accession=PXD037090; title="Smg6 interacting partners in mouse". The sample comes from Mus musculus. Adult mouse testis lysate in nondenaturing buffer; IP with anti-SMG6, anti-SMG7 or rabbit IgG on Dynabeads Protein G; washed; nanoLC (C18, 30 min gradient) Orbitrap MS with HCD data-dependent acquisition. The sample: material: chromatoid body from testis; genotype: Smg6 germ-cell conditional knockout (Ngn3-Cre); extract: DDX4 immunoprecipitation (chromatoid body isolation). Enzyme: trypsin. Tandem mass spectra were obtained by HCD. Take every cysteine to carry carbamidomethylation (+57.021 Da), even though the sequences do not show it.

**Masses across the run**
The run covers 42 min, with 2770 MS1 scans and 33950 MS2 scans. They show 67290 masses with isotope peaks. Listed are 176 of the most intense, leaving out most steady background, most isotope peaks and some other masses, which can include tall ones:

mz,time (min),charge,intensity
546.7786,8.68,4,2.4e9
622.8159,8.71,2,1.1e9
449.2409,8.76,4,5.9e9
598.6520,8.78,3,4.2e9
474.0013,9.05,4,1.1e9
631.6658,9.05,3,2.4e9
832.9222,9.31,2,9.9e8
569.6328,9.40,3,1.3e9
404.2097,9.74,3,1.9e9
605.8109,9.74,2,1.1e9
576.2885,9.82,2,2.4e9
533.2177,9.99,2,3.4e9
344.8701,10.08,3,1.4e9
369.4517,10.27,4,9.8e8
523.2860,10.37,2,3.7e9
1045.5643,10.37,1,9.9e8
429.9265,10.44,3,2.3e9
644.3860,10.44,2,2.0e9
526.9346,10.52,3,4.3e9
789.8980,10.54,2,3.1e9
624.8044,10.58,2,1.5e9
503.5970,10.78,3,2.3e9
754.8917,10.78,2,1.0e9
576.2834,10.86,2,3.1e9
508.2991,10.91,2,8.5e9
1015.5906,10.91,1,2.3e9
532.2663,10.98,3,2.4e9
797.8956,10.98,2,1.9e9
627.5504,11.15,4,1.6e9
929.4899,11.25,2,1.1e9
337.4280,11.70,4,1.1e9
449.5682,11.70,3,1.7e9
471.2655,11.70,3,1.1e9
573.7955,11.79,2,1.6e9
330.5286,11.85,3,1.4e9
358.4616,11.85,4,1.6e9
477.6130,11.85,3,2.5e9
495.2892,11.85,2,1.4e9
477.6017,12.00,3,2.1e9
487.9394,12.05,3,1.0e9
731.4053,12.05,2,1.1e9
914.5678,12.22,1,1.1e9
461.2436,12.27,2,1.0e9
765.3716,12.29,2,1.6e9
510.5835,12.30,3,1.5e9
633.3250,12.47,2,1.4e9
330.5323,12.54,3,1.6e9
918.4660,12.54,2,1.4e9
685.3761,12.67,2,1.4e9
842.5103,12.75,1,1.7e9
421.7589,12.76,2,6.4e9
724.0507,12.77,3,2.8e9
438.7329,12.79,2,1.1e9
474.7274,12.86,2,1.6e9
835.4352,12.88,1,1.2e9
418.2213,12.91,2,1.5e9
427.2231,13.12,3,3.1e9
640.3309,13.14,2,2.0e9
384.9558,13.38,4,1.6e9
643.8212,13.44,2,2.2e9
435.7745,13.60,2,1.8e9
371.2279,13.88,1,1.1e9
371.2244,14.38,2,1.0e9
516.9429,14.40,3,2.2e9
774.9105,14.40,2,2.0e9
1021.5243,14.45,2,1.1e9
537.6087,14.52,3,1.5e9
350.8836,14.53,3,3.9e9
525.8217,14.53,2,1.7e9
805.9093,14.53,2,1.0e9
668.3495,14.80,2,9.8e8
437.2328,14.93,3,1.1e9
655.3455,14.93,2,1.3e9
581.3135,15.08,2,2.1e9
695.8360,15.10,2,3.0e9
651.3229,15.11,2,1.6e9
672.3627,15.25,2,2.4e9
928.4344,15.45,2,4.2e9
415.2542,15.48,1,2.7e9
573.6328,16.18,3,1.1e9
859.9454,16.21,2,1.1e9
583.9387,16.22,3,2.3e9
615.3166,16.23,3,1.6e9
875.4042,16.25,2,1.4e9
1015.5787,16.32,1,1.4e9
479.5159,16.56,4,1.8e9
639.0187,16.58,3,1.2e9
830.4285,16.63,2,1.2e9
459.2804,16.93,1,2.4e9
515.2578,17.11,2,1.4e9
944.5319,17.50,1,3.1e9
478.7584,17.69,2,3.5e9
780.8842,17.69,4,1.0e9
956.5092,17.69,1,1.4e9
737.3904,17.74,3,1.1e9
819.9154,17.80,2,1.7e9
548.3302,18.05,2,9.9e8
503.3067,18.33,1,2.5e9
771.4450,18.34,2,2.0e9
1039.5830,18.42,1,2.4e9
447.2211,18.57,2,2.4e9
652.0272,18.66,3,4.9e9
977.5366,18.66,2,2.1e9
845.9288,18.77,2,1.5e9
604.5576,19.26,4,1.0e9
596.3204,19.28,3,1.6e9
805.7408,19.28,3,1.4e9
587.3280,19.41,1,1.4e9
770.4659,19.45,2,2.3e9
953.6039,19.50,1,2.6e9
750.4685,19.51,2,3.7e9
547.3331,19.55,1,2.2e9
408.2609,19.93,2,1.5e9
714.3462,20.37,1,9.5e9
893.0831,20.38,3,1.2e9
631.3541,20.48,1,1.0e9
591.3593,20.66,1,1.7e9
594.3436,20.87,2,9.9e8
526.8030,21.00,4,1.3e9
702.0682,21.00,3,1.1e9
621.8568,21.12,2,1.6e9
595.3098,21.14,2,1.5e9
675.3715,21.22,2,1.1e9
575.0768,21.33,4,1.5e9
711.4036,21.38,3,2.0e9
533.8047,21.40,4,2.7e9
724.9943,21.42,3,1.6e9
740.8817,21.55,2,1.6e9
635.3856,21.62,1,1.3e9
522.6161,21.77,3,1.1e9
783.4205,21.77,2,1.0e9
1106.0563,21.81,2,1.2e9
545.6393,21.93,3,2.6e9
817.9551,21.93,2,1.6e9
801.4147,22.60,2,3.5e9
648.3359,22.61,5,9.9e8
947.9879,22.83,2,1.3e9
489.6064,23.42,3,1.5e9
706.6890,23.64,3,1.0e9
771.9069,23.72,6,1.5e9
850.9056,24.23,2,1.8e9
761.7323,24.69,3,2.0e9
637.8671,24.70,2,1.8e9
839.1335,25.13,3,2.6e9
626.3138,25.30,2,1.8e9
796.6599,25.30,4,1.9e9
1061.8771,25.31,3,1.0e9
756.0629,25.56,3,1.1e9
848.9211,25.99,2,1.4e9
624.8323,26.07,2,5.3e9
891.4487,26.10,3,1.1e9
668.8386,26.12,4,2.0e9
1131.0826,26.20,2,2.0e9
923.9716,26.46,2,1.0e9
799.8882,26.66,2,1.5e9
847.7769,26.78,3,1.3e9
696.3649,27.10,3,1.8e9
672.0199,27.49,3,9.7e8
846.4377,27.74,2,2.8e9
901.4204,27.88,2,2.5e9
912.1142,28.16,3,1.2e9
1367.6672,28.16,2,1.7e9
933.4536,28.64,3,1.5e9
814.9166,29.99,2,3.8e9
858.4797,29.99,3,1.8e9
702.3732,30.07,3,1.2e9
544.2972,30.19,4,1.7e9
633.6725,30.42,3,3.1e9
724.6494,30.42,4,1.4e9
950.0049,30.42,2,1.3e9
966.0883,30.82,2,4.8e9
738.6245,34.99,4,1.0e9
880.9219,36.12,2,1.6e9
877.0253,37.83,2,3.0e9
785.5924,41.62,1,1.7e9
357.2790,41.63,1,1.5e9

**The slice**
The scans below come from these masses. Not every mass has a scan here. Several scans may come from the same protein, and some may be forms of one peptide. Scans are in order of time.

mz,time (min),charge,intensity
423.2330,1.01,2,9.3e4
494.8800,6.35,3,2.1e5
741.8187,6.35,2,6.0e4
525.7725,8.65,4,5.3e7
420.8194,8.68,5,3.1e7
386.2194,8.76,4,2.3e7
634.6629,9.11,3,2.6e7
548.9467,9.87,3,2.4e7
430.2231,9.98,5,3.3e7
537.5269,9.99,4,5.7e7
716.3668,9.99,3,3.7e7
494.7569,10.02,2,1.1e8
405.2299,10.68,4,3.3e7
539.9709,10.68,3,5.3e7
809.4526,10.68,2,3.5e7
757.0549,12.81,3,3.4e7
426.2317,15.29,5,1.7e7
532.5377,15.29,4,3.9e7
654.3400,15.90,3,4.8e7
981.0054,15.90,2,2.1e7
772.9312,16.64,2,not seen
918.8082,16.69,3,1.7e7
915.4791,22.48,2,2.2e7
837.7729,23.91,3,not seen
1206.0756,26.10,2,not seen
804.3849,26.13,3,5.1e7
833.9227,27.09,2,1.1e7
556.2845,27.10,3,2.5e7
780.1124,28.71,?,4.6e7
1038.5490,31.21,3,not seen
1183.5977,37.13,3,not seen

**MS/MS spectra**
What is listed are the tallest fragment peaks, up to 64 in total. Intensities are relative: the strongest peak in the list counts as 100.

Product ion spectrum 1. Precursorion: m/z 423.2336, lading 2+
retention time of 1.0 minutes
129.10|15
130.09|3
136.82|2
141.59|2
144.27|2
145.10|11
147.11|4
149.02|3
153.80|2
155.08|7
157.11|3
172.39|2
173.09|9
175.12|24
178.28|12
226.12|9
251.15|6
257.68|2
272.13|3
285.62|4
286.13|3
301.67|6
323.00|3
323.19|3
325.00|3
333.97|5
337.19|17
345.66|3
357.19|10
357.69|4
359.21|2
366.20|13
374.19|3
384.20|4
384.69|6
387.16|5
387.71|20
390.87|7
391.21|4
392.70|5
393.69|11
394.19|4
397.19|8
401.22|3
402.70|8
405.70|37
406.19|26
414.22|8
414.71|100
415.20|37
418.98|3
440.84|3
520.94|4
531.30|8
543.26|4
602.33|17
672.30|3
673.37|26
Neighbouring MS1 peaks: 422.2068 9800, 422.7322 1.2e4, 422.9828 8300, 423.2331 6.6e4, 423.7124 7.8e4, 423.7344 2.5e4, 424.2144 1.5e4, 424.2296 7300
Peak identities: y_1 +R (175.12) | y_4 +NNK (531.30) | y_5 +A (602.33) | y_5^2 (301.67) | y_6 +A (673.37) | y_6^2 (337.19) | y_7^2 +T (387.71) | b_2 +AT (173.09) | y_1-H2O (157.11) | b_2-H2O (155.08) | b_3-H2O (226.12) | a_2 (145.10) | precursor-H2O^2 (414.22)
Possible identities:
- ATAANNKR (prob. 0.98)
Source protein: Pericentriolar material 1 protein (Pcm1, Q9R0L6)

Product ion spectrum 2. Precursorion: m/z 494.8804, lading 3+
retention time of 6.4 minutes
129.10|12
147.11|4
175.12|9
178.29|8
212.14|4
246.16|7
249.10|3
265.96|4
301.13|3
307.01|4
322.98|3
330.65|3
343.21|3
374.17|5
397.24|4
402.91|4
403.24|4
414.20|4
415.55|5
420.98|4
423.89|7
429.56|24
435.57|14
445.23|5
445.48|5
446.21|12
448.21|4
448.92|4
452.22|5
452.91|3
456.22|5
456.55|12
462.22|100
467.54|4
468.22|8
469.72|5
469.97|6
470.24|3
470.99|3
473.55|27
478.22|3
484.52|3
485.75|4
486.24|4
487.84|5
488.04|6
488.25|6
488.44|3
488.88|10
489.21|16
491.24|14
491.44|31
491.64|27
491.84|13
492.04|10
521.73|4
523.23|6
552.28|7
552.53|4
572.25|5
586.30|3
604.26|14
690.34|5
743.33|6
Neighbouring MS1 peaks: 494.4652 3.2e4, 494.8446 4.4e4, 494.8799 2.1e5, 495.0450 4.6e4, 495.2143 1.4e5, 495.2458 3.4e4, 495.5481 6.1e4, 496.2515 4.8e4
Peak identities: y_1 +R (175.12) | y_4 +SNM[Oxidation] (523.23) | y_5^2 +H (330.65) | y_6^2 +S (374.17) | y_8^2 +TE (489.21) | y_10^2 +TE (604.26) | y_10-CH4SO^2 (572.25) | b_2-CH4SO (212.14) | precursor-CH4SO^3 (473.55) | precursor-H2O^3 (488.88)
Possible identities:
- M[Oxidation]KTETESHSNM[Oxidation]R (prob. 0.90)
Source protein: Pericentriolar material 1 protein (Pcm1, Q9R0L6)

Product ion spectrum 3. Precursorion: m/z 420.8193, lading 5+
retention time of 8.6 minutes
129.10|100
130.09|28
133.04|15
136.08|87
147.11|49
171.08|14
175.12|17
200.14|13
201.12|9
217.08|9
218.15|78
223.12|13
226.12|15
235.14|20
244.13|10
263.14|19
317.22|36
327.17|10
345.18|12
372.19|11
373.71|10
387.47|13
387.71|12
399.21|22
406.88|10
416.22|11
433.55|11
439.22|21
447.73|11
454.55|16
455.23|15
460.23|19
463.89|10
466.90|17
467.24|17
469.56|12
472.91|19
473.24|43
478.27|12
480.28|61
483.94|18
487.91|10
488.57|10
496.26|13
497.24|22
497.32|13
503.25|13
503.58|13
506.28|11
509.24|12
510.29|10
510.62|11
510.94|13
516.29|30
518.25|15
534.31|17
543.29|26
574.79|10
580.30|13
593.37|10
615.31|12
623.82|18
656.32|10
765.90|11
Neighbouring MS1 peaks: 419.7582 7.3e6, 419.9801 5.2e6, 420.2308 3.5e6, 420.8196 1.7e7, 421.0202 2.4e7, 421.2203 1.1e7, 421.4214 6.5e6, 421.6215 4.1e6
Peak identities: y_1 +K (147.11) | y_2 +A (218.15) | y_3 +V (317.22) | y_4 +Y (480.28) | y_5 +I (593.37) | y_8^2 +HCT (496.26) | y_13^2 (765.90) | y_13^3 (510.94) | y_14^3 +P (543.29) | b_2 +TD (217.08) | b_3 +K (345.18) | b_4 +Q (473.24) | b_11^2 (623.82) | b_11^3 (416.22) | b_12^3 +C (469.56) | b_13^3 +T (503.25) | y_1-H2O (129.10) | y_1-NH3 (130.09) | y_2-H2O (200.14) | y_2-NH3 (201.12) | b_3-H2O (327.17) | b_4-H2O (455.23) | b_11-NH3^2 (615.31) | int QP (226.12) | int YV-CO (235.14) | int DK (244.13) | int YV (263.14) | int DKQ (372.19) | C(cam) immonium (133.04) | Y immonium (136.08)
Possible identities:
- TDKQPAQRPSHCTIYVAK (prob. 0.99)
Source protein: Leucine--tRNA ligase, cytoplasmic (Lars1, Q8BMJ2)

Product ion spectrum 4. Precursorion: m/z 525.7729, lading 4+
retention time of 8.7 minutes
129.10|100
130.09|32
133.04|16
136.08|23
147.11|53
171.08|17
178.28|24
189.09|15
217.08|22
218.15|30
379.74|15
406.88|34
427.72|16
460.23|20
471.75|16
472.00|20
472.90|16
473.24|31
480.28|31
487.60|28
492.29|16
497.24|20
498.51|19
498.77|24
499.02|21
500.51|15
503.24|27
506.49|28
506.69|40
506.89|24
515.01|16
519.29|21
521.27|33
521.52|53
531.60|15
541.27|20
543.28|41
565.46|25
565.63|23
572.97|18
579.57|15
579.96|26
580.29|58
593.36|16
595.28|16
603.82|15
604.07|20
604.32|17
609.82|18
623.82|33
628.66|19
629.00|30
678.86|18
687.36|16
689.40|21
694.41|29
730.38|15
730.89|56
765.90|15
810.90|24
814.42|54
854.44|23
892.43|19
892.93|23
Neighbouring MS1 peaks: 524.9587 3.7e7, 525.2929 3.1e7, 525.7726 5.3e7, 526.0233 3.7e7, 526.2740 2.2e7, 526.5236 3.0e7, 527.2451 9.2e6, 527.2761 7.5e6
Same neutral mass as scan 3, in a different charge state and at about the same time. Shared peaks include that scan's b_4, b_11^2, b_13^3, y_1, y_2, y_4, y_5 and y_14^3.
Peak identities: y_1 +K (147.11) | y_2 +A (218.15) | y_4 +YV (480.28) | y_5 +I (593.36) | y_6 +T (694.41) | y_7 +C (854.44) | y_7^2 (427.72) | y_12^2 (730.38) | y_14^2 +PA (814.42) | y_14^3 (543.28) | y_16^3 +KQ (628.66) | y_16^4 (471.75) | y_17^4 +D (500.51) | b_2 +TD (217.08) | b_4 +KQ (473.24) | b_11^2 (623.82) | b_13^3 +CT (503.24) | b_14^2 +I (810.90) | b_15^2 +Y (892.43) | b_15^3 (595.28) | y_1-H2O (129.10) | y_1-NH3 (130.09) | a_2 (189.09) | precursor-H2O^4 (521.27) | precursor-NH3^4 (521.52) | C(cam) immonium (133.04) | Y immonium (136.08) | y_16^4 isotope (472.00) | y_16^3 isotope (629.00) | b_15^2 isotope (892.93)
Possible identities:
- TDKQPAQRPSHCTIYVAK (prob. 0.99)
Source protein: Leucine--tRNA ligase, cytoplasmic (Lars1, Q8BMJ2)

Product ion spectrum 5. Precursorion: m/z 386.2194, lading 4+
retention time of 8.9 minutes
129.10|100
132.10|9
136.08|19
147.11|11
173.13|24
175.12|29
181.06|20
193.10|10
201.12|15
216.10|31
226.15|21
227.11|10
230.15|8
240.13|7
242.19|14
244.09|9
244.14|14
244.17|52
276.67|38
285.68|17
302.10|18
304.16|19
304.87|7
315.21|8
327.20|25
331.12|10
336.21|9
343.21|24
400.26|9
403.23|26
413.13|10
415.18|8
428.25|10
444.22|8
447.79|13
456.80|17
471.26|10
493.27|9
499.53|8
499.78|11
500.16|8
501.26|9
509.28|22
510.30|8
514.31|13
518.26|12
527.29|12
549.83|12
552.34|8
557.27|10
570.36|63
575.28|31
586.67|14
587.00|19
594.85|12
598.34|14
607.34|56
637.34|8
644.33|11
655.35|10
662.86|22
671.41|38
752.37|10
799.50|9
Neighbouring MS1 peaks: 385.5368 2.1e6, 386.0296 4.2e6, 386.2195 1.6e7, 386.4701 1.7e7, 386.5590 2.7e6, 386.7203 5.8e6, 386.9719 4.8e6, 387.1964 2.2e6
Peak identities: y_1 +K (147.11) | y_2 +P (244.17) | y_5 +PTK (570.36) | y_5^2 (285.68) | y_6 +T (671.41) | y_6^2 (336.21) | y_7 +K (799.50) | y_7^2 (400.26) | y_8^2 +L (456.80) | y_8^3 (304.87) | y_9^2 +D (514.31) | y_9^3 (343.21) | y_10^2 +A (549.83) | y_11^2 +D (607.34) | b_2 +IS (201.12) | y_1-H2O (129.10) | y_2-H2O (226.15) | y_6-H2O^2 (327.20) | y_8-H2O^2 (447.79) | y_11-H2O^2 (598.34) | y_12-NH3^2 (662.86) | a_2 (173.13) | int SQ (216.10) | int KT (230.15) | int LK (242.19) | int QD (244.09) | int DAD (302.10) | int SQD (331.12) | int DADL (415.18) | int ADLK (428.25)
Possible identities:
- ISQDADLKTPTKPK (prob. 0.99)
Source protein: Ankycorbin (Rai14, Q9EP71)

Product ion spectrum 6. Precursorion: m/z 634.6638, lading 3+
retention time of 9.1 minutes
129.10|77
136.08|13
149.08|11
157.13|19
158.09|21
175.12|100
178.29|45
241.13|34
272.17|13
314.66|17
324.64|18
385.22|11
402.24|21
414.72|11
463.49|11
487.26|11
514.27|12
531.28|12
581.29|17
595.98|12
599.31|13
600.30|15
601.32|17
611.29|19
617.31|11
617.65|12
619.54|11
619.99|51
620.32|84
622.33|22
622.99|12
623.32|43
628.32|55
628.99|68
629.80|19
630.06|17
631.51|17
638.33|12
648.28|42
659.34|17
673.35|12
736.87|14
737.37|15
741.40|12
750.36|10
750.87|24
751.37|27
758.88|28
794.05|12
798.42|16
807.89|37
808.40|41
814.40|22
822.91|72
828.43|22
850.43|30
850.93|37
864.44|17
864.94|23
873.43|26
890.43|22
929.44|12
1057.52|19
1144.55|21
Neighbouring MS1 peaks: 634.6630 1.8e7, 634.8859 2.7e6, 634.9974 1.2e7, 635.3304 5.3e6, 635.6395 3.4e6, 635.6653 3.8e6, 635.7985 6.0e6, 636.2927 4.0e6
Peak identities: y_1 +R (175.12) | y_3 +NL (402.24) | y_4 +E (531.28) | y_5 +Q (659.34) | y_9^2 (581.29) | y_12^2 +QNI (758.88) | y_13^2 +Q (822.91) | b_4 (514.27) | b_5 +N (628.32) | b_5^2 (314.66) | b_6 +I (741.40) | b_7 +S (828.43) | b_7^2 (414.72) | b_12^2 (750.87) | b_13^2 +N (807.89) | b_14^2 +L (864.44) | y_1-NH3 (158.09) | y_3-NH3 (385.22) | y_6-NH3 (798.42) | y_8-NH3 (1057.52) | y_9-NH3 (1144.55) | y_12-NH3^2 (750.36) | y_13-NH3^2 (814.40) | b_2-NH3 (241.13) | b_5-NH3 (611.29) | precursor-NH3^3 (628.99) | b_12^2 isotope (751.37) | b_13^2 isotope (808.40) | b_14^2 isotope (864.94)
Possible identities:
- TRQQNISMQRQENLR (prob. 0.99)
Source protein: Pericentriolar material 1 protein (Pcm1, Q9R0L6)

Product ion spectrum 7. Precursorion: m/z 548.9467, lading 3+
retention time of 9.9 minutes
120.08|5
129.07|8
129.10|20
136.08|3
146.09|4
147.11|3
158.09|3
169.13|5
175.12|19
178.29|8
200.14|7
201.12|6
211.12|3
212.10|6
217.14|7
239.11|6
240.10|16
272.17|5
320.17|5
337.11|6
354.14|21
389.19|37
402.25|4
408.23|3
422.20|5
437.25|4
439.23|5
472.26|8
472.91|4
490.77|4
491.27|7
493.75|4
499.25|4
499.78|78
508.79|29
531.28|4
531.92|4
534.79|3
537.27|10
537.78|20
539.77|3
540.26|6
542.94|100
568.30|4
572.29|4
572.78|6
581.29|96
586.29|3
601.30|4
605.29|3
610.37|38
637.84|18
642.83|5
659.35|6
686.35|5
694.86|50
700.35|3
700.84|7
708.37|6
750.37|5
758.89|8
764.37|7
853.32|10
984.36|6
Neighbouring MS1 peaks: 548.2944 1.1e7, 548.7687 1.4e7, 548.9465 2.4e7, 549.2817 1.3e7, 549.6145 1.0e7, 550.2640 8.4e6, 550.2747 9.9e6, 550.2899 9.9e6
Against scan 6, this peptide measures about 257.15 Da lighter. Shared peaks include scan 6's y_1, y_3, y_5, y_9^2 and y_12^2.
Peak identities: y_1 +R (175.12) | y_3 +NL (402.25) | y_5 +QE (659.35) | y_6^2 +R (408.23) | y_7^2 +Q (472.26) | y_8^2 +M (537.78) | y_9^2 +S (581.29) | y_10^2 +I (637.84) | y_11^2 +N (694.86) | y_12^2 +Q (758.89) | b_8^2 (493.75) | y_1-NH3 (158.09) | y_9-H2O^2 (572.29) | y_9-NH3^2 (572.78) | y_11-NH3^2 (686.35) | y_12-NH3^2 (750.37) | b_2-H2O (239.11) | b_2-NH3 (240.10) | b_3-NH3 (354.14) | precursor-H2O^3 (542.94) | int IS (201.12)
Possible identities:
- QQNISMQRQENLR (prob. 0.99)
Source protein: Pericentriolar material 1 protein (Pcm1, Q9R0L6)

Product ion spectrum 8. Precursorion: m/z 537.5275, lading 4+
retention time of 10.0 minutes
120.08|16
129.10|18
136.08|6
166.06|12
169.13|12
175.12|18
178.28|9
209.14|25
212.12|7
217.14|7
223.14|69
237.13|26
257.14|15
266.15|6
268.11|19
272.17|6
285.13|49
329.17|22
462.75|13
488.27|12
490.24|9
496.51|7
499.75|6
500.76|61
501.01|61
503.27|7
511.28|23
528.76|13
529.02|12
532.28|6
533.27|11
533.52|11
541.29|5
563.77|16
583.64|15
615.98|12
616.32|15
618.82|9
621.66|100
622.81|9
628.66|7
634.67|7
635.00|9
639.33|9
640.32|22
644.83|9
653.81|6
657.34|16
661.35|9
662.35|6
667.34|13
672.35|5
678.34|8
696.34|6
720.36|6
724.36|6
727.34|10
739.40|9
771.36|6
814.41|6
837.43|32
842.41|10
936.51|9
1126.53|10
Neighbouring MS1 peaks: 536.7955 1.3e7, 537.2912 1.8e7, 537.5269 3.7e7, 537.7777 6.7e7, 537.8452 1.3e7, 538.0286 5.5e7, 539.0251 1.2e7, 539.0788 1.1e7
Peak identities: y_1 +R (175.12) | y_3^2 +NR (223.14) | y_5 +PD (657.34) | y_5^2 (329.17) | y_8^2 +PAV (462.75) | y_9^2 +P (511.28) | y_11^2 +SQ (618.82) | y_13^3 +RD (503.27) | y_15^3 +QL (583.64) | y_16^3 +N (621.66) | y_17^3 +H (667.34) | y_17^4 (500.76) | b_2 +FH (285.13) | b_5 +NQL (640.32) | b_9 (1126.53) | b_9^2 (563.77) | b_12^2 +PPA (696.34) | y_5-H2O (639.33) | a_2 (257.14) | precursor-NH3^4 (533.27) | int PPA (266.15) | F immonium (120.08) | y_17^4 isotope (501.01) | precursor-NH3^4 isotope (533.52)
Possible identities:
- FHNQLRDSQPPAVPDNRR (prob. 0.99)
Source protein: Pericentriolar material 1 protein (Pcm1, Q9R0L6)

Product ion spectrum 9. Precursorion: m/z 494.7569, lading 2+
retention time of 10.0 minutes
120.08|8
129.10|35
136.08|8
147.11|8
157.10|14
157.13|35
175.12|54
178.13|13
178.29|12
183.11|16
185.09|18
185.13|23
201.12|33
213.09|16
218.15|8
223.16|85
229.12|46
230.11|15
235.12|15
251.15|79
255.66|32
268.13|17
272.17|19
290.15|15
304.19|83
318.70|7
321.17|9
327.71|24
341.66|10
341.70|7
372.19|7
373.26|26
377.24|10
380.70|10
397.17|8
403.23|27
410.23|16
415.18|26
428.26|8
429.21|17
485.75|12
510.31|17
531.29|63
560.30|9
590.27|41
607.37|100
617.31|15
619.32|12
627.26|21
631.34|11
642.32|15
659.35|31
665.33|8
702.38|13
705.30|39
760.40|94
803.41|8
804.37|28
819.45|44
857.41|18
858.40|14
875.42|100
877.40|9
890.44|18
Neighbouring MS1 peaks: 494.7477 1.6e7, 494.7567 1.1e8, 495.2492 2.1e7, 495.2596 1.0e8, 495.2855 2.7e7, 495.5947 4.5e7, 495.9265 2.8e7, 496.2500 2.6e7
Peak identities: y_1 +R (175.12) | y_2 +D (290.15) | y_3 +L (403.23) | y_4 +Q (531.29) | y_5 +Q (659.35) | y_6 +T (760.40) | y_6^2 (380.70) | y_7 +D (875.42) | b_2 +ID (229.12) | y_5-NH3 (642.32) | y_5-H2O^2 (321.17) | y_6-NH3^2 (372.19) | y_7-H2O (857.41) | y_7-NH3 (858.40) | y_7-H2O^2 (429.21) | a_2 (201.12) | precursor-H2O^2 (485.75)
Possible identities:
- IDTQQLDR (prob. 0.99)
Source protein: Pericentriolar material 1 protein (Pcm1, Q9R0L6)
Probable second peptide in the scan: HLPSTEPDPHVVR (3+, m/z 495.26): b_2 (251.15) | y_3 (373.26) | y_4 (510.31) | y_5 (607.37) | b_6 (665.33) | y_7 (819.45) | b_8 (877.40)

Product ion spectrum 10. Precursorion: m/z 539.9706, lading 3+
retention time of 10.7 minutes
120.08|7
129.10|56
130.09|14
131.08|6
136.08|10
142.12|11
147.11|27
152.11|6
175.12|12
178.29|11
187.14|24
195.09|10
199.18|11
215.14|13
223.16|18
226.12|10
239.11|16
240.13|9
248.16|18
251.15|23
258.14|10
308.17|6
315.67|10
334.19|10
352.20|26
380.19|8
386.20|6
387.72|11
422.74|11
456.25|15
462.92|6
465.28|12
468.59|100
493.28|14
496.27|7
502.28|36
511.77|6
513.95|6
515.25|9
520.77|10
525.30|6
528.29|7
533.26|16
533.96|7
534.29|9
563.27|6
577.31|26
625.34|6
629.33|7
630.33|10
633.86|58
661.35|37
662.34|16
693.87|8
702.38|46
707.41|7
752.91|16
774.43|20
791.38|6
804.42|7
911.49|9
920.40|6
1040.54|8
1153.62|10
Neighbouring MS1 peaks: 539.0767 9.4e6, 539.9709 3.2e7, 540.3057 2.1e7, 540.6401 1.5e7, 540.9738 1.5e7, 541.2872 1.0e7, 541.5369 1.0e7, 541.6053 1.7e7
Peak identities: y_1 +K (147.11) | y_4 +EQE (533.26) | y_5 +K (661.35) | y_6 +L (774.43) | y_6^2 (387.72) | y_7 +H (911.49) | y_7^2 (456.25) | y_8 +E (1040.54) | y_8^2 (520.77) | y_9 +I (1153.62) | y_9^2 (577.31) | y_10^2 +L (633.86) | y_11^2 +H (702.38) | y_11^3 (468.59) | y_12^2 +T (752.91) | y_12^3 (502.28) | b_2 +LT (215.14) | b_3 +H (352.20) | b_4 +L (465.28) | b_6 +IE (707.41) | b_7^2 +H (422.74) | y_1-H2O (129.10) | y_1-NH3 (130.09) | y_2-H2O (258.14) | y_3-H2O (386.20) | y_4-H2O (515.25) | y_8-H2O^2 (511.77) | y_10-NH3^2 (625.34) | y_11-NH3^2 (693.87) | b_3-H2O (334.19) | a_2 (187.14) | precursor-H2O^3 (533.96) | precursor-NH3^3 (534.29) | int HL-CO (223.16) | int TH (239.11) | int HL (251.15) | int IEH (380.19) | int HLIE (493.28)
Possible identities:
- LTHLIEHLKEQEK (prob. 0.99)
Source protein: Pericentriolar material 1 protein (Pcm1, Q9R0L6)

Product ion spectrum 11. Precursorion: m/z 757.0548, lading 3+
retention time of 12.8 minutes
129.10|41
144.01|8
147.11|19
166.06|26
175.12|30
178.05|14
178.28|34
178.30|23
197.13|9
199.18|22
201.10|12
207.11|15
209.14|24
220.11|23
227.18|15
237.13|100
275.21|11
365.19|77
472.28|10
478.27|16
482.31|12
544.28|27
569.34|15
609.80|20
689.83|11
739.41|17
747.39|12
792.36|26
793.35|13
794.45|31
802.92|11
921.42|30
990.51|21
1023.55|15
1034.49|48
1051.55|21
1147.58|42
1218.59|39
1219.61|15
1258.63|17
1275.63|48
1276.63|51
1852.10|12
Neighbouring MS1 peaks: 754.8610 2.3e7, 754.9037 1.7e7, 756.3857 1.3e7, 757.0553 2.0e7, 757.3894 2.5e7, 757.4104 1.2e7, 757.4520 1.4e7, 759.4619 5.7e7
Peak identities: y_1 +K (147.11) | y_2 +K (275.21) | y_8 (990.51) | b_2 +IL (227.18) | b_5 +ARD (569.34) | b_7 +PQ (794.45) | b_9 +QE (1051.55) | y_1-H2O (129.10) | a_2 (199.18) | a_9 (1023.55)
Possible identities:
- ILARDPQQEPMEETENLKK (prob. 0.90)
Source protein: Pericentriolar material 1 protein (Pcm1, Q9R0L6)
Probable second peptide in the scan: VHQILEGSNEVMR (2+, m/z 756.39): y_1 (175.12) | b_2 (237.13) | b_3 (365.19) | y_7 (792.36) | y_9 (1034.49) | y_10 (1147.58) | y_11 (1275.63)

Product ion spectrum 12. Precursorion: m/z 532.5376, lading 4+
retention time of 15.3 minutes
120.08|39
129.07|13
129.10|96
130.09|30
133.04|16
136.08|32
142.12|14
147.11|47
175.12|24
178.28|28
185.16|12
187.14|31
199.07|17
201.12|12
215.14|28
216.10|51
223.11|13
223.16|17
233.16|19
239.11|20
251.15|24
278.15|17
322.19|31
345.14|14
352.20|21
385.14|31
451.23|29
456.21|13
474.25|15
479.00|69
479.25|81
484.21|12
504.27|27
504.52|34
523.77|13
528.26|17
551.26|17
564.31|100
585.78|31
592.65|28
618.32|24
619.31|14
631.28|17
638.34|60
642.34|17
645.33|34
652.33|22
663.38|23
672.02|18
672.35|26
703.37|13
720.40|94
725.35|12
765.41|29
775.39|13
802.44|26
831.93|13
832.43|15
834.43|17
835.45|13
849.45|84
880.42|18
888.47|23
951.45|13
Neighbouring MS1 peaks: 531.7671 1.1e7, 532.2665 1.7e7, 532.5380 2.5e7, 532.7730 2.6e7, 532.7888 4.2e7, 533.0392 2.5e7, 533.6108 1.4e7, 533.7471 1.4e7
Against scan 10, this peptide measures about 509.23 Da heavier. The peaks in common include scan 10's b_2, b_3 and y_1. Shifted by that mass, divided by the ion's charge: that scan's y_6^2 to 642.34 (y_10^2 here), y_8^2 to 775.39 (y_12^2 here), y_9^2 to 831.93 (y_13^2 here), y_10^2 to 888.47 (y_14^2 here), y_11^3 to 638.34 (y_15^3 here).
Peak identities: y_1 +K (147.11) | y_2 +M (278.15) | y_10^2 (642.34) | y_11^3 +H (474.25) | y_12^2 +E (775.39) | y_13^2 +I (831.93) | y_14^2 +L (888.47) | y_14^3 (592.65) | y_15^3 +H (638.34) | y_15^4 (479.00) | y_16^3 +T (672.02) | y_16^4 (504.27) | b_2 +LT (215.14) | b_3 +H (352.20) | y_1-H2O (129.10) | y_1-NH3 (130.09) | b_14-NH3^2 (835.45) | a_2 (187.14) | Y immonium (136.08) | y_15^4 isotope (479.25) | y_16^4 isotope (504.52) | y_16^3 isotope (672.35) | y_13^2 isotope (832.43)
Possible identities:
- LTHLIEHLKEQEKSYMK (prob. 0.99)
Source protein: Pericentriolar material 1 protein (Pcm1, Q9R0L6)
Probable second peptide in the scan: TNEGVIEFR (2+, m/z 532.77): y_1 (175.12) | b_2 (216.10) | y_2 (322.19) | b_3 (345.14) | y_3 (451.23) | y_4 (564.31) | y_5 (663.38) | y_6 (720.40) | y_7 (849.45)

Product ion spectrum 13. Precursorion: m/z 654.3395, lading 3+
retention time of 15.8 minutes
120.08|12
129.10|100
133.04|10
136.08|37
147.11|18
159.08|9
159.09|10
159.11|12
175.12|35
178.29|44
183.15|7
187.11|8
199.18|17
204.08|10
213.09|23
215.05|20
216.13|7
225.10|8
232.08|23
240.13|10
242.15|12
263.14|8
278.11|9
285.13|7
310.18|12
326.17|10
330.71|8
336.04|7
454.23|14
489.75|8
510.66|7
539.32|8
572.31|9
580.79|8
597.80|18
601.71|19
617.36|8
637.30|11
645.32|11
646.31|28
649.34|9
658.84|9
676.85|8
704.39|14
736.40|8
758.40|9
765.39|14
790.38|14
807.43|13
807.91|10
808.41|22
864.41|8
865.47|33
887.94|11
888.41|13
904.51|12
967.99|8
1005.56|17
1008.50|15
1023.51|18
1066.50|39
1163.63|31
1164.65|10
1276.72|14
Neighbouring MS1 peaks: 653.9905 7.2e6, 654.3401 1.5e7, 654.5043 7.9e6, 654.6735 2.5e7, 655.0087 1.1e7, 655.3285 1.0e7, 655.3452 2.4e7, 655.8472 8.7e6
Peak identities: y_1 +K (147.11) | y_6 (617.36) | y_7 +S (704.39) | y_9 +SI (904.51) | y_10 +T (1005.56) | y_12 +SA (1163.63) | y_13 +L (1276.72) | y_17^2 (865.47) | b_2 +AC (232.08) | y_1-H2O (129.10) | a_2 (204.08) | C(cam) immonium (133.04)
Possible identities:
- ACPDLQLSATSISSGPTKK (prob. 0.90)
Source protein: Pericentriolar material 1 protein (Pcm1, Q9R0L6)

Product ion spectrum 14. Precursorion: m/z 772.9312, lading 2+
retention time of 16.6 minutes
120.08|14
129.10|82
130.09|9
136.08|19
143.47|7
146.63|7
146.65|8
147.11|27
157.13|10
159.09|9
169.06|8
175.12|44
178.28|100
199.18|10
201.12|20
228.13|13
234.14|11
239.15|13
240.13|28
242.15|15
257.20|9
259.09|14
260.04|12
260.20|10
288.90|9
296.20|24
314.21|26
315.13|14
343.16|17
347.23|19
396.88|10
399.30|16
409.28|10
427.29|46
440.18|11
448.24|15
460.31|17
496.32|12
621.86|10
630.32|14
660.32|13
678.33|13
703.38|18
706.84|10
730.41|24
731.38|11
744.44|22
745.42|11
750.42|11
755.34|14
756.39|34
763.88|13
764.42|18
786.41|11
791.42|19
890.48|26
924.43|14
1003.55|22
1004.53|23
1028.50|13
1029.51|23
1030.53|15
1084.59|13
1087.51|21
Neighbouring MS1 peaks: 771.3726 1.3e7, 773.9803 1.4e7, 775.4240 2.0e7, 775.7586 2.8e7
Peak identities: y_1 +K (147.11) | y_4 +ETA (448.24) | y_6 +TE (678.33) | y_7 +I (791.42) | y_8 +V (890.48) | y_9 +L (1003.55) | y_1-H2O (129.10) | y_1-NH3 (130.09) | y_2-NH3 (201.12) | y_6-H2O (660.32) | y_11-NH3^2 (621.86) | precursor-NH3^2 (764.42)
Possible identities:
- GDIQKLVITEETAK (prob. 0.90)
Source protein: Phenylalanine--tRNA ligase beta subunit (Farsb, Q9WUA2)

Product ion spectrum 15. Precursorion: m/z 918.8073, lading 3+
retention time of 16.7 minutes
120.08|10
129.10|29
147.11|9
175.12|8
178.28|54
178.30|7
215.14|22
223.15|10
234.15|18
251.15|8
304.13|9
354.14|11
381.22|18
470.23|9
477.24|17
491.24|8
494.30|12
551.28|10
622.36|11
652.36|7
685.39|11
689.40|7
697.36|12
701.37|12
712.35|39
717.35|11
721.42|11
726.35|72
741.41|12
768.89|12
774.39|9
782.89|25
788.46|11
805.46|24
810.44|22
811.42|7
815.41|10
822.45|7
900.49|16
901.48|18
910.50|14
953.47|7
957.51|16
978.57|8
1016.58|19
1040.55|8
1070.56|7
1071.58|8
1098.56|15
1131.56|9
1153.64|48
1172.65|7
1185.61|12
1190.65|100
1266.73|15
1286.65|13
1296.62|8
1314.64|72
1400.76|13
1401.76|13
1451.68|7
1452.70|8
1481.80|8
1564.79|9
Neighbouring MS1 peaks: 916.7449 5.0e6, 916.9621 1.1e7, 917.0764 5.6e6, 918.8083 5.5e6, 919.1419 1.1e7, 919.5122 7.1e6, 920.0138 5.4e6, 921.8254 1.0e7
Peak identities: y_1 +K (147.11) | y_2 +S (234.15) | y_3 +F (381.22) | y_4 +L (494.30) | y_5 +Q (622.36) | y_8 +EKV (978.57) | y_10 +PD (1190.65) | y_11^2 +L (652.36) | b_7 (815.41) | b_10 +PSV (1098.56) | b_11 +S (1185.61) | b_12 +E (1314.64) | b_13 +H (1451.68) | b_13^2 (726.35) | b_14 +L (1564.79) | b_14^2 (782.89) | b_17^2 +PDE (953.47) | y_1-H2O (129.10) | y_10-H2O (1172.65) | b_9-H2O^2 (491.24) | b_12-H2O (1296.62) | b_13-H2O^2 (717.35) | a_2 (215.14) | a_10 (1070.56) | a_12 (1286.65) | int HL-CO (223.15) | int HL (251.15) | int SEH (354.14) | int PDEK (470.23) | int PDEKVQ (697.36) | F immonium (120.08) | b_13 isotope (1452.70)
Possible identities:
- EISQSRNPSVSEHLPDEKVQLFSK (prob. 0.99)
Source protein: Pericentriolar material 1 protein (Pcm1, Q9R0L6)
Probable second peptide in the scan: LDKSQIHDIVLVGGSTR (2+, m/z 919.51): y_1 (175.12) | y_5 (477.24) | b_6 (685.39) | y_7 (689.40) | b_7 (822.45) | y_10 (1016.58) | y_11 (1153.64) | y_12 (1266.73)

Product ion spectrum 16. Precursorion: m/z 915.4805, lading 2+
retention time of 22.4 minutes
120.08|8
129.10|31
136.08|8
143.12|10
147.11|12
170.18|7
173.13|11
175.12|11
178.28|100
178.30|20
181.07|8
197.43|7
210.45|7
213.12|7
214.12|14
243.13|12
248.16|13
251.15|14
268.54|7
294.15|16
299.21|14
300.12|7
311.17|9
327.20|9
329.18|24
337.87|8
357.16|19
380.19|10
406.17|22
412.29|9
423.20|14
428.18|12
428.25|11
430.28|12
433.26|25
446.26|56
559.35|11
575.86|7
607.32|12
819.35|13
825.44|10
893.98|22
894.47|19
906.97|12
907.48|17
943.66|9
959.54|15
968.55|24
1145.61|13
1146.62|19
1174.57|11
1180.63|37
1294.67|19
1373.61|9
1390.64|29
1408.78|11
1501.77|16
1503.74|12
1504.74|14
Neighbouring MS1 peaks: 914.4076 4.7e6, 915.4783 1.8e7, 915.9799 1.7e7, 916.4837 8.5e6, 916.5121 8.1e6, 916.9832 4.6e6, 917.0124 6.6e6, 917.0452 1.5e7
Peak identities: y_1 +K (147.11) | y_2 +T (248.16) | y_4 +PT (446.26) | y_5 +L (559.35) | y_9 (959.54) | y_10 +W (1145.61) | y_13 +PMQ (1501.77) | b_3 +KAE (329.18) | y_1-H2O (129.10) | y_4-H2O (428.25) | b_3-H2O (311.17) | precursor-NH3^2 (906.97) | int PMQ (357.16)
Possible identities:
- KAEPMQWASLELPTTK (prob. 0.90)
Source protein: Cysteine and histidine-rich domain-containing protein 1 (Chordc1, Q9D1P4)

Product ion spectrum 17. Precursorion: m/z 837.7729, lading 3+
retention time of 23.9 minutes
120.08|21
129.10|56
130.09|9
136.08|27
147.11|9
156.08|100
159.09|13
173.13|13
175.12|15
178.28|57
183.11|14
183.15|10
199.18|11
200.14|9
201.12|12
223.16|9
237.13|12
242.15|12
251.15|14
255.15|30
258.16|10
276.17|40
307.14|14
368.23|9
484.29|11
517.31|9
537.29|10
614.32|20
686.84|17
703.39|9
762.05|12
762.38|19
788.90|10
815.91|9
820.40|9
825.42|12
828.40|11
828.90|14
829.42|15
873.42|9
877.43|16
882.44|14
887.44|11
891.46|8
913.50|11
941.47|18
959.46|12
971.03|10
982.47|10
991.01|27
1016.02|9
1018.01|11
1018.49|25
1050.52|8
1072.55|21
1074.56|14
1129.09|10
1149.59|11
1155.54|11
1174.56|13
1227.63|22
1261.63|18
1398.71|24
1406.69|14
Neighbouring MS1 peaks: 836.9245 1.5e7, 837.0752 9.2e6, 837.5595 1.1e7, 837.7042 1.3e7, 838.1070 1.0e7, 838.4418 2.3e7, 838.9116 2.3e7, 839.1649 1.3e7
Peak identities: y_1 +H (156.08) | y_2 +V (255.15) | y_3 +L (368.23) | y_20^3 (762.05) | b_15^2 (825.42) | b_17^2 +TM (941.47) | b_18^2 +V (991.01) | b_19^2 +Y (1072.55) | b_20^2 +L (1129.09) | y_2-H2O (237.13) | y_8-H2O (959.46) | Y immonium (136.08)
Possible identities:
- KVHLTENGLRTDIGDTMVYLVH (prob. 0.90)
Source protein: Leucine--tRNA ligase, cytoplasmic (Lars1, Q8BMJ2)

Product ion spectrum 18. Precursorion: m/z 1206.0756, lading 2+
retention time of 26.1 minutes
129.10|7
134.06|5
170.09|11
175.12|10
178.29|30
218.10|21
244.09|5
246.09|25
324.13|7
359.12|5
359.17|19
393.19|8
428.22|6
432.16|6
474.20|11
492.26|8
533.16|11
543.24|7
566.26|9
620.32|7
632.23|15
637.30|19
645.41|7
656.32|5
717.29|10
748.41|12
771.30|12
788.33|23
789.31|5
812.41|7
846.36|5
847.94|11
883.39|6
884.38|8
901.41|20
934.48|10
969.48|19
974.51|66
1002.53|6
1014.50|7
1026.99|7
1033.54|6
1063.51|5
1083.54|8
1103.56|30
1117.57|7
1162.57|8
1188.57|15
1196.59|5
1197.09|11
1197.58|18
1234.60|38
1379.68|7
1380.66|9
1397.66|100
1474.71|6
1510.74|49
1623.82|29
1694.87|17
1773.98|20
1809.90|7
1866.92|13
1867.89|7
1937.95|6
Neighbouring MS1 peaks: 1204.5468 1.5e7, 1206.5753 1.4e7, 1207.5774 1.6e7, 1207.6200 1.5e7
Peak identities: y_1 +R (175.12) | y_3 +MS (393.19) | y_4 +V (492.26) | y_5 +Q (620.32) | y_6 +K (748.41) | y_8 +PE (974.51) | y_9 +E (1103.56) | y_10 +M (1234.60) | y_11 +Y (1397.66) | y_12 +I (1510.74) | y_13 +L (1623.82) | y_13^2 (812.41) | y_14 +A (1694.87) | y_14^2 (847.94) | y_15 +D (1809.90) | y_16 +G (1866.92) | y_17 +A (1937.95) | y_17^2 (969.48) | y_18^2 +D (1026.99) | y_19^2 +I (1083.54) | b_2 +NM (246.09) | b_3 +I (359.17) | b_4 +D (474.20) | b_7 +AGD (717.29) | b_8 +A (788.33) | b_9 +L (901.41) | b_10 +I (1014.50) | b_8-NH3 (771.30) | b_9-NH3 (884.38) | a_2 (218.10) | int DAG (244.09) | int DAGD (359.12)
Possible identities:
- NMIDAGDALIYMEPEKQVMSR (prob. 0.99)
Source protein: Leucine--tRNA ligase, cytoplasmic (Lars1, Q8BMJ2)

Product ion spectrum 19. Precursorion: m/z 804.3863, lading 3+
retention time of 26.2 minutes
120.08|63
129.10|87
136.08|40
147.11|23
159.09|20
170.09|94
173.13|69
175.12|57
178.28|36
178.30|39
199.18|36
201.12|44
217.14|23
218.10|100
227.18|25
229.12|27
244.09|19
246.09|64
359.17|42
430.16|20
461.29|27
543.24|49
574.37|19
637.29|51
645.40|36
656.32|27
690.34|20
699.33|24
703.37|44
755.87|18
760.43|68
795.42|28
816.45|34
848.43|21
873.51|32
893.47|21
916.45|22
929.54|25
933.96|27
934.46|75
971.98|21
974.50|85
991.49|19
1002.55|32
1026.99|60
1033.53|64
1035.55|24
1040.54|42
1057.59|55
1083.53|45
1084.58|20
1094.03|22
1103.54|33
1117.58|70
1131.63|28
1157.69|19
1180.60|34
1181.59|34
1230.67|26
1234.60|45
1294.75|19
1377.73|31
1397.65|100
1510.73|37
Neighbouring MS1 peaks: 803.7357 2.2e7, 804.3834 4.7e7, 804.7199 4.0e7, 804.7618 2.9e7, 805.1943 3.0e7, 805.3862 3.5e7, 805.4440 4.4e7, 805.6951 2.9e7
The same neutral mass as scan 18, in a different charge state and at about the same time. The peaks in common include scan 18's y_1, y_8, y_9, y_10, y_11, y_12, y_18^2 and y_19^2.
Peak identities: y_1 +R (175.12) | y_8 (974.50) | y_9 +E (1103.54) | y_10 +M (1234.60) | y_11 +Y (1397.65) | y_11^2 (699.33) | y_12 +I (1510.73) | y_12^2 (755.87) | y_16^2 (933.96) | y_18^2 +DA (1026.99) | y_19^2 +I (1083.53) | b_2 +NM (246.09) | b_3 +I (359.17) | a_2 (218.10) | int DAG (244.09) | Y immonium (136.08)
Possible identities:
- NMIDAGDALIYMEPEKQVMSR (prob. 0.90)
Source protein: Leucine--tRNA ligase, cytoplasmic (Lars1, Q8BMJ2)

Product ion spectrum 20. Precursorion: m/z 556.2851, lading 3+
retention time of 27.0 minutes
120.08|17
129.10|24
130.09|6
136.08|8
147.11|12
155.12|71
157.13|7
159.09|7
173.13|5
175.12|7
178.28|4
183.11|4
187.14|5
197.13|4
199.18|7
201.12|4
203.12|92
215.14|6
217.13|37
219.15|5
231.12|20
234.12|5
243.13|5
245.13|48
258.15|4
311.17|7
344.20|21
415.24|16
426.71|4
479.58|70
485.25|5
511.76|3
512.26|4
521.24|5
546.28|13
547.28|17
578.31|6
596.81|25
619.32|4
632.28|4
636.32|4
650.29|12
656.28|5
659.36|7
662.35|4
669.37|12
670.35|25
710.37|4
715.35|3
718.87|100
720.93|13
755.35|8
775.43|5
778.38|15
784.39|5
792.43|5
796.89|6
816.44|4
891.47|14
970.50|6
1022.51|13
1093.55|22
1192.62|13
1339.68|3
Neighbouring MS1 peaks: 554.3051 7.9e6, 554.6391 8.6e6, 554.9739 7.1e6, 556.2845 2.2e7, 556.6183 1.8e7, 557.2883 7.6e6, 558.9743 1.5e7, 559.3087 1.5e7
Peak identities: y_1 +K (147.11) | y_4 +NME (521.24) | y_5 +E (650.29) | y_6 +K (778.38) | y_7 +I (891.47) | y_8 +M (1022.51) | y_8^2 (511.76) | y_9 +A (1093.55) | y_9^2 (547.28) | y_10 +V (1192.62) | y_10^2 (596.81) | y_11 +F (1339.68) | y_11^2 (670.35) | y_12^2 +P (718.87) | y_12^3 (479.58) | y_13^2 +M (784.39) | b_2 +VM (231.12) | y_1-H2O (129.10) | y_1-NH3 (130.09) | y_2-H2O (258.15) | y_5-H2O (632.28) | a_2 (203.12) | int PF-CO (217.13) | int PF (245.13) | int PFV (344.20) | int PFVA (415.24) | int PFVAM (546.28) | int PFVAMI (659.36) | F immonium (120.08) | y_8^2 isotope (512.26)
Possible identities:
- VMPFVAMIKENMEK (prob. 0.99)
Source protein: Leucine--tRNA ligase, cytoplasmic (Lars1, Q8BMJ2)

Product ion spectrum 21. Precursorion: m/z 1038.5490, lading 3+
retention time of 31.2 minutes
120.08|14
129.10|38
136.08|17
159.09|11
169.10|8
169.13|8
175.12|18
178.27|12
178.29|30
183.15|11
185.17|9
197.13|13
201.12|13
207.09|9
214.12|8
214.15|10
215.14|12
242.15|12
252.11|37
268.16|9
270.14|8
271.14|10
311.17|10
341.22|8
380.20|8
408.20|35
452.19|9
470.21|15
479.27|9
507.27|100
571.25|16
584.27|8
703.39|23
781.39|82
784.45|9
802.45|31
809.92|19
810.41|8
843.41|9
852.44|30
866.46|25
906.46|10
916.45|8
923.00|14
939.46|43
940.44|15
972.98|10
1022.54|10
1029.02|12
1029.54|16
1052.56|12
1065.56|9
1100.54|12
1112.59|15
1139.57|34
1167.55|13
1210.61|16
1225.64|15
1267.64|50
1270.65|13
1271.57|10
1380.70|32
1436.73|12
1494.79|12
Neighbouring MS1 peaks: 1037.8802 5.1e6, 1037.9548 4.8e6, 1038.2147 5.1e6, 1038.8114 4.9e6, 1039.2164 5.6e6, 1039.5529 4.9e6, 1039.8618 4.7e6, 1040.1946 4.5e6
Peak identities: y_3 +CYK (470.21) | y_4 +T (571.25) | y_6 +PL (781.39) | y_7 +A (852.44) | y_8 +S (939.46) | y_10 +SL (1139.57) | y_11 +A (1210.61) | y_12 +G (1267.64) | b_2 +HN (252.11) | b_4 +GV (408.20) | b_5 +V (507.27) | b_7 +PV (703.39) | b_8 +V (802.45) | b_15^2 (809.92) | b_16^2 +I (866.46) | b_17^2 +L (923.00) | y_1-H2O (129.10) | b_8-H2O (784.45) | a_4 (380.20) | a_5 (479.27) | int AP (169.10) | int VP-CO (169.13) | int VP (197.13) | int SL (201.12) | int LT (215.14) | int LGA (242.15) | int NGV (271.14) | Y immonium (136.08)
Possible identities:
- HNGVVPVVKELMGEEILGASLSAPLTCYK isolated at M+2 (prob. 0.99)
Source protein: Leucine--tRNA ligase, cytoplasmic (Lars1, Q8BMJ2)

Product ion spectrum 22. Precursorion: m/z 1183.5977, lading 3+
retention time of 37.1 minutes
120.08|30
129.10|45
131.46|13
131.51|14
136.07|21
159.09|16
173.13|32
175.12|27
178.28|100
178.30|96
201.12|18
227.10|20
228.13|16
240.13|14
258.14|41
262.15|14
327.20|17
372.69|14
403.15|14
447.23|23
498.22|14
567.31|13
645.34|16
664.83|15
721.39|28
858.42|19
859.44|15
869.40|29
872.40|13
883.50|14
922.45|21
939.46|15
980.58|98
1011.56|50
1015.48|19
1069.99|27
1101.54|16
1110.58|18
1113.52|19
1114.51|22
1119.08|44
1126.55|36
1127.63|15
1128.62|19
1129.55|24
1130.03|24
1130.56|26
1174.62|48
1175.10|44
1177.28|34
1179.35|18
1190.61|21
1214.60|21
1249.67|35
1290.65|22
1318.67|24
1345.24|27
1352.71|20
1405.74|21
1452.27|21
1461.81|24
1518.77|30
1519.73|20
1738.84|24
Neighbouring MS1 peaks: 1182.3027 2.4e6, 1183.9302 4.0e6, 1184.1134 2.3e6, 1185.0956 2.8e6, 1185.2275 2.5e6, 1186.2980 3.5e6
Peak identities: y_9 (980.58) | y_10 +F (1127.63) | y_12 +DY (1405.74) | b_2 +SL (201.12) | b_3 +G (258.14) | b_10 (1015.48) | b_12 +KF (1290.65) | b_17^2 (922.45) | b_20^2 +WLD (1129.55) | y_1-H2O (129.10) | b_3-H2O (240.13) | b_11-NH3 (1126.55) | a_2 (173.13) | precursor-H2O^3 (1177.28) | F immonium (120.08) | Y immonium (136.07) | W immonium (159.09)
Possible identities:
- SLGLSDDDIVKFSEAEHWLDYFPPLAVQDLK isolated at M+1 (prob. 0.90)
Source protein: Leucine--tRNA ligase, cytoplasmic (Lars1, Q8BMJ2)

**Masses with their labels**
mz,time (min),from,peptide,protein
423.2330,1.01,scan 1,ATAANNKR,Pcm1
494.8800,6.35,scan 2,M[Oxidation]KTETESHSNM[Oxidation]R,Pcm1
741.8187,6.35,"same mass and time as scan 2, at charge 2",M[Oxidation]KTETESHSNM[Oxidation]R,Pcm1
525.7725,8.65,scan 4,TDKQPAQRPSHCTIYVAK,Lars1
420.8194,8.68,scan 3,TDKQPAQRPSHCTIYVAK,Lars1
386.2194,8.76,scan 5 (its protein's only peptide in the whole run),ISQDADLKTPTKPK,Rai14 (rests on one peptide)
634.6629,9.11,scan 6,TRQQNISMQRQENLR,Pcm1
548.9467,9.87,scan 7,QQNISMQRQENLR,Pcm1
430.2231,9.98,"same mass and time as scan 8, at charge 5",FHNQLRDSQPPAVPDNRR,Pcm1
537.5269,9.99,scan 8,FHNQLRDSQPPAVPDNRR,Pcm1
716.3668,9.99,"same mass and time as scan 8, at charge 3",FHNQLRDSQPPAVPDNRR,Pcm1
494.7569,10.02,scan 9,IDTQQLDR,Pcm1
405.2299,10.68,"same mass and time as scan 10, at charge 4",LTHLIEHLKEQEK,Pcm1
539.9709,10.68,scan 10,LTHLIEHLKEQEK,Pcm1
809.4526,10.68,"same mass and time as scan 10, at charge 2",LTHLIEHLKEQEK,Pcm1
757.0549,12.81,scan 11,ILARDPQQEPMEETENLKK,Pcm1
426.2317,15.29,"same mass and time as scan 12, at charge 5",LTHLIEHLKEQEKSYMK,Pcm1
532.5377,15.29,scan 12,LTHLIEHLKEQEKSYMK,Pcm1
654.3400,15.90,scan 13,ACPDLQLSATSISSGPTKK,Pcm1
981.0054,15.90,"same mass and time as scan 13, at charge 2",ACPDLQLSATSISSGPTKK,Pcm1
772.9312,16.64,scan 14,GDIQKLVITEETAK,Farsb
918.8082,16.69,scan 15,EISQSRNPSVSEHLPDEKVQLFSK,Pcm1
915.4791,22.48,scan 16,KAEPMQWASLELPTTK,Chordc1
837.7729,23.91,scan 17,KVHLTENGLRTDIGDTMVYLVH,Lars1
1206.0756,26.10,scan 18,NMIDAGDALIYMEPEKQVMSR,Lars1
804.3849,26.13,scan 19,NMIDAGDALIYMEPEKQVMSR,Lars1
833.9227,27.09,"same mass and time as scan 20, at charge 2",VMPFVAMIKENMEK,Lars1
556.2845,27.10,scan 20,VMPFVAMIKENMEK,Lars1
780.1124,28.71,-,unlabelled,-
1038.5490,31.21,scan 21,HNGVVPVVKELMGEEILGASLSAPLTCYK isolated at M+2,Lars1
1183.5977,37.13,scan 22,SLGLSDDDIVKFSEAEHWLDYFPPLAVQDLK isolated at M+1,Lars1

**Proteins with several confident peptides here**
- Scans 1, 2, 6, 7, 8, 9, 10, 11, 12, 13 and 15: 11 peptides of Pericentriolar material 1 protein (Pcm1, Q9R0L6). These scans cover residues 125-132, 239-255, 260-278, 349-366, 376-399, 767-785, 968-982, 1528-1539 and 1586-1593 of its 2025 residues.
- Scans 3, 4, 17, 18, 19, 20, 21 and 22: 6 peptides of Leucine--tRNA ligase, cytoplasmic (Lars1, Q8BMJ2). These scans cover residues 165-195, 344-372, 499-519, 927-944, 991-1004 and 1157-1178 of its 1178 residues.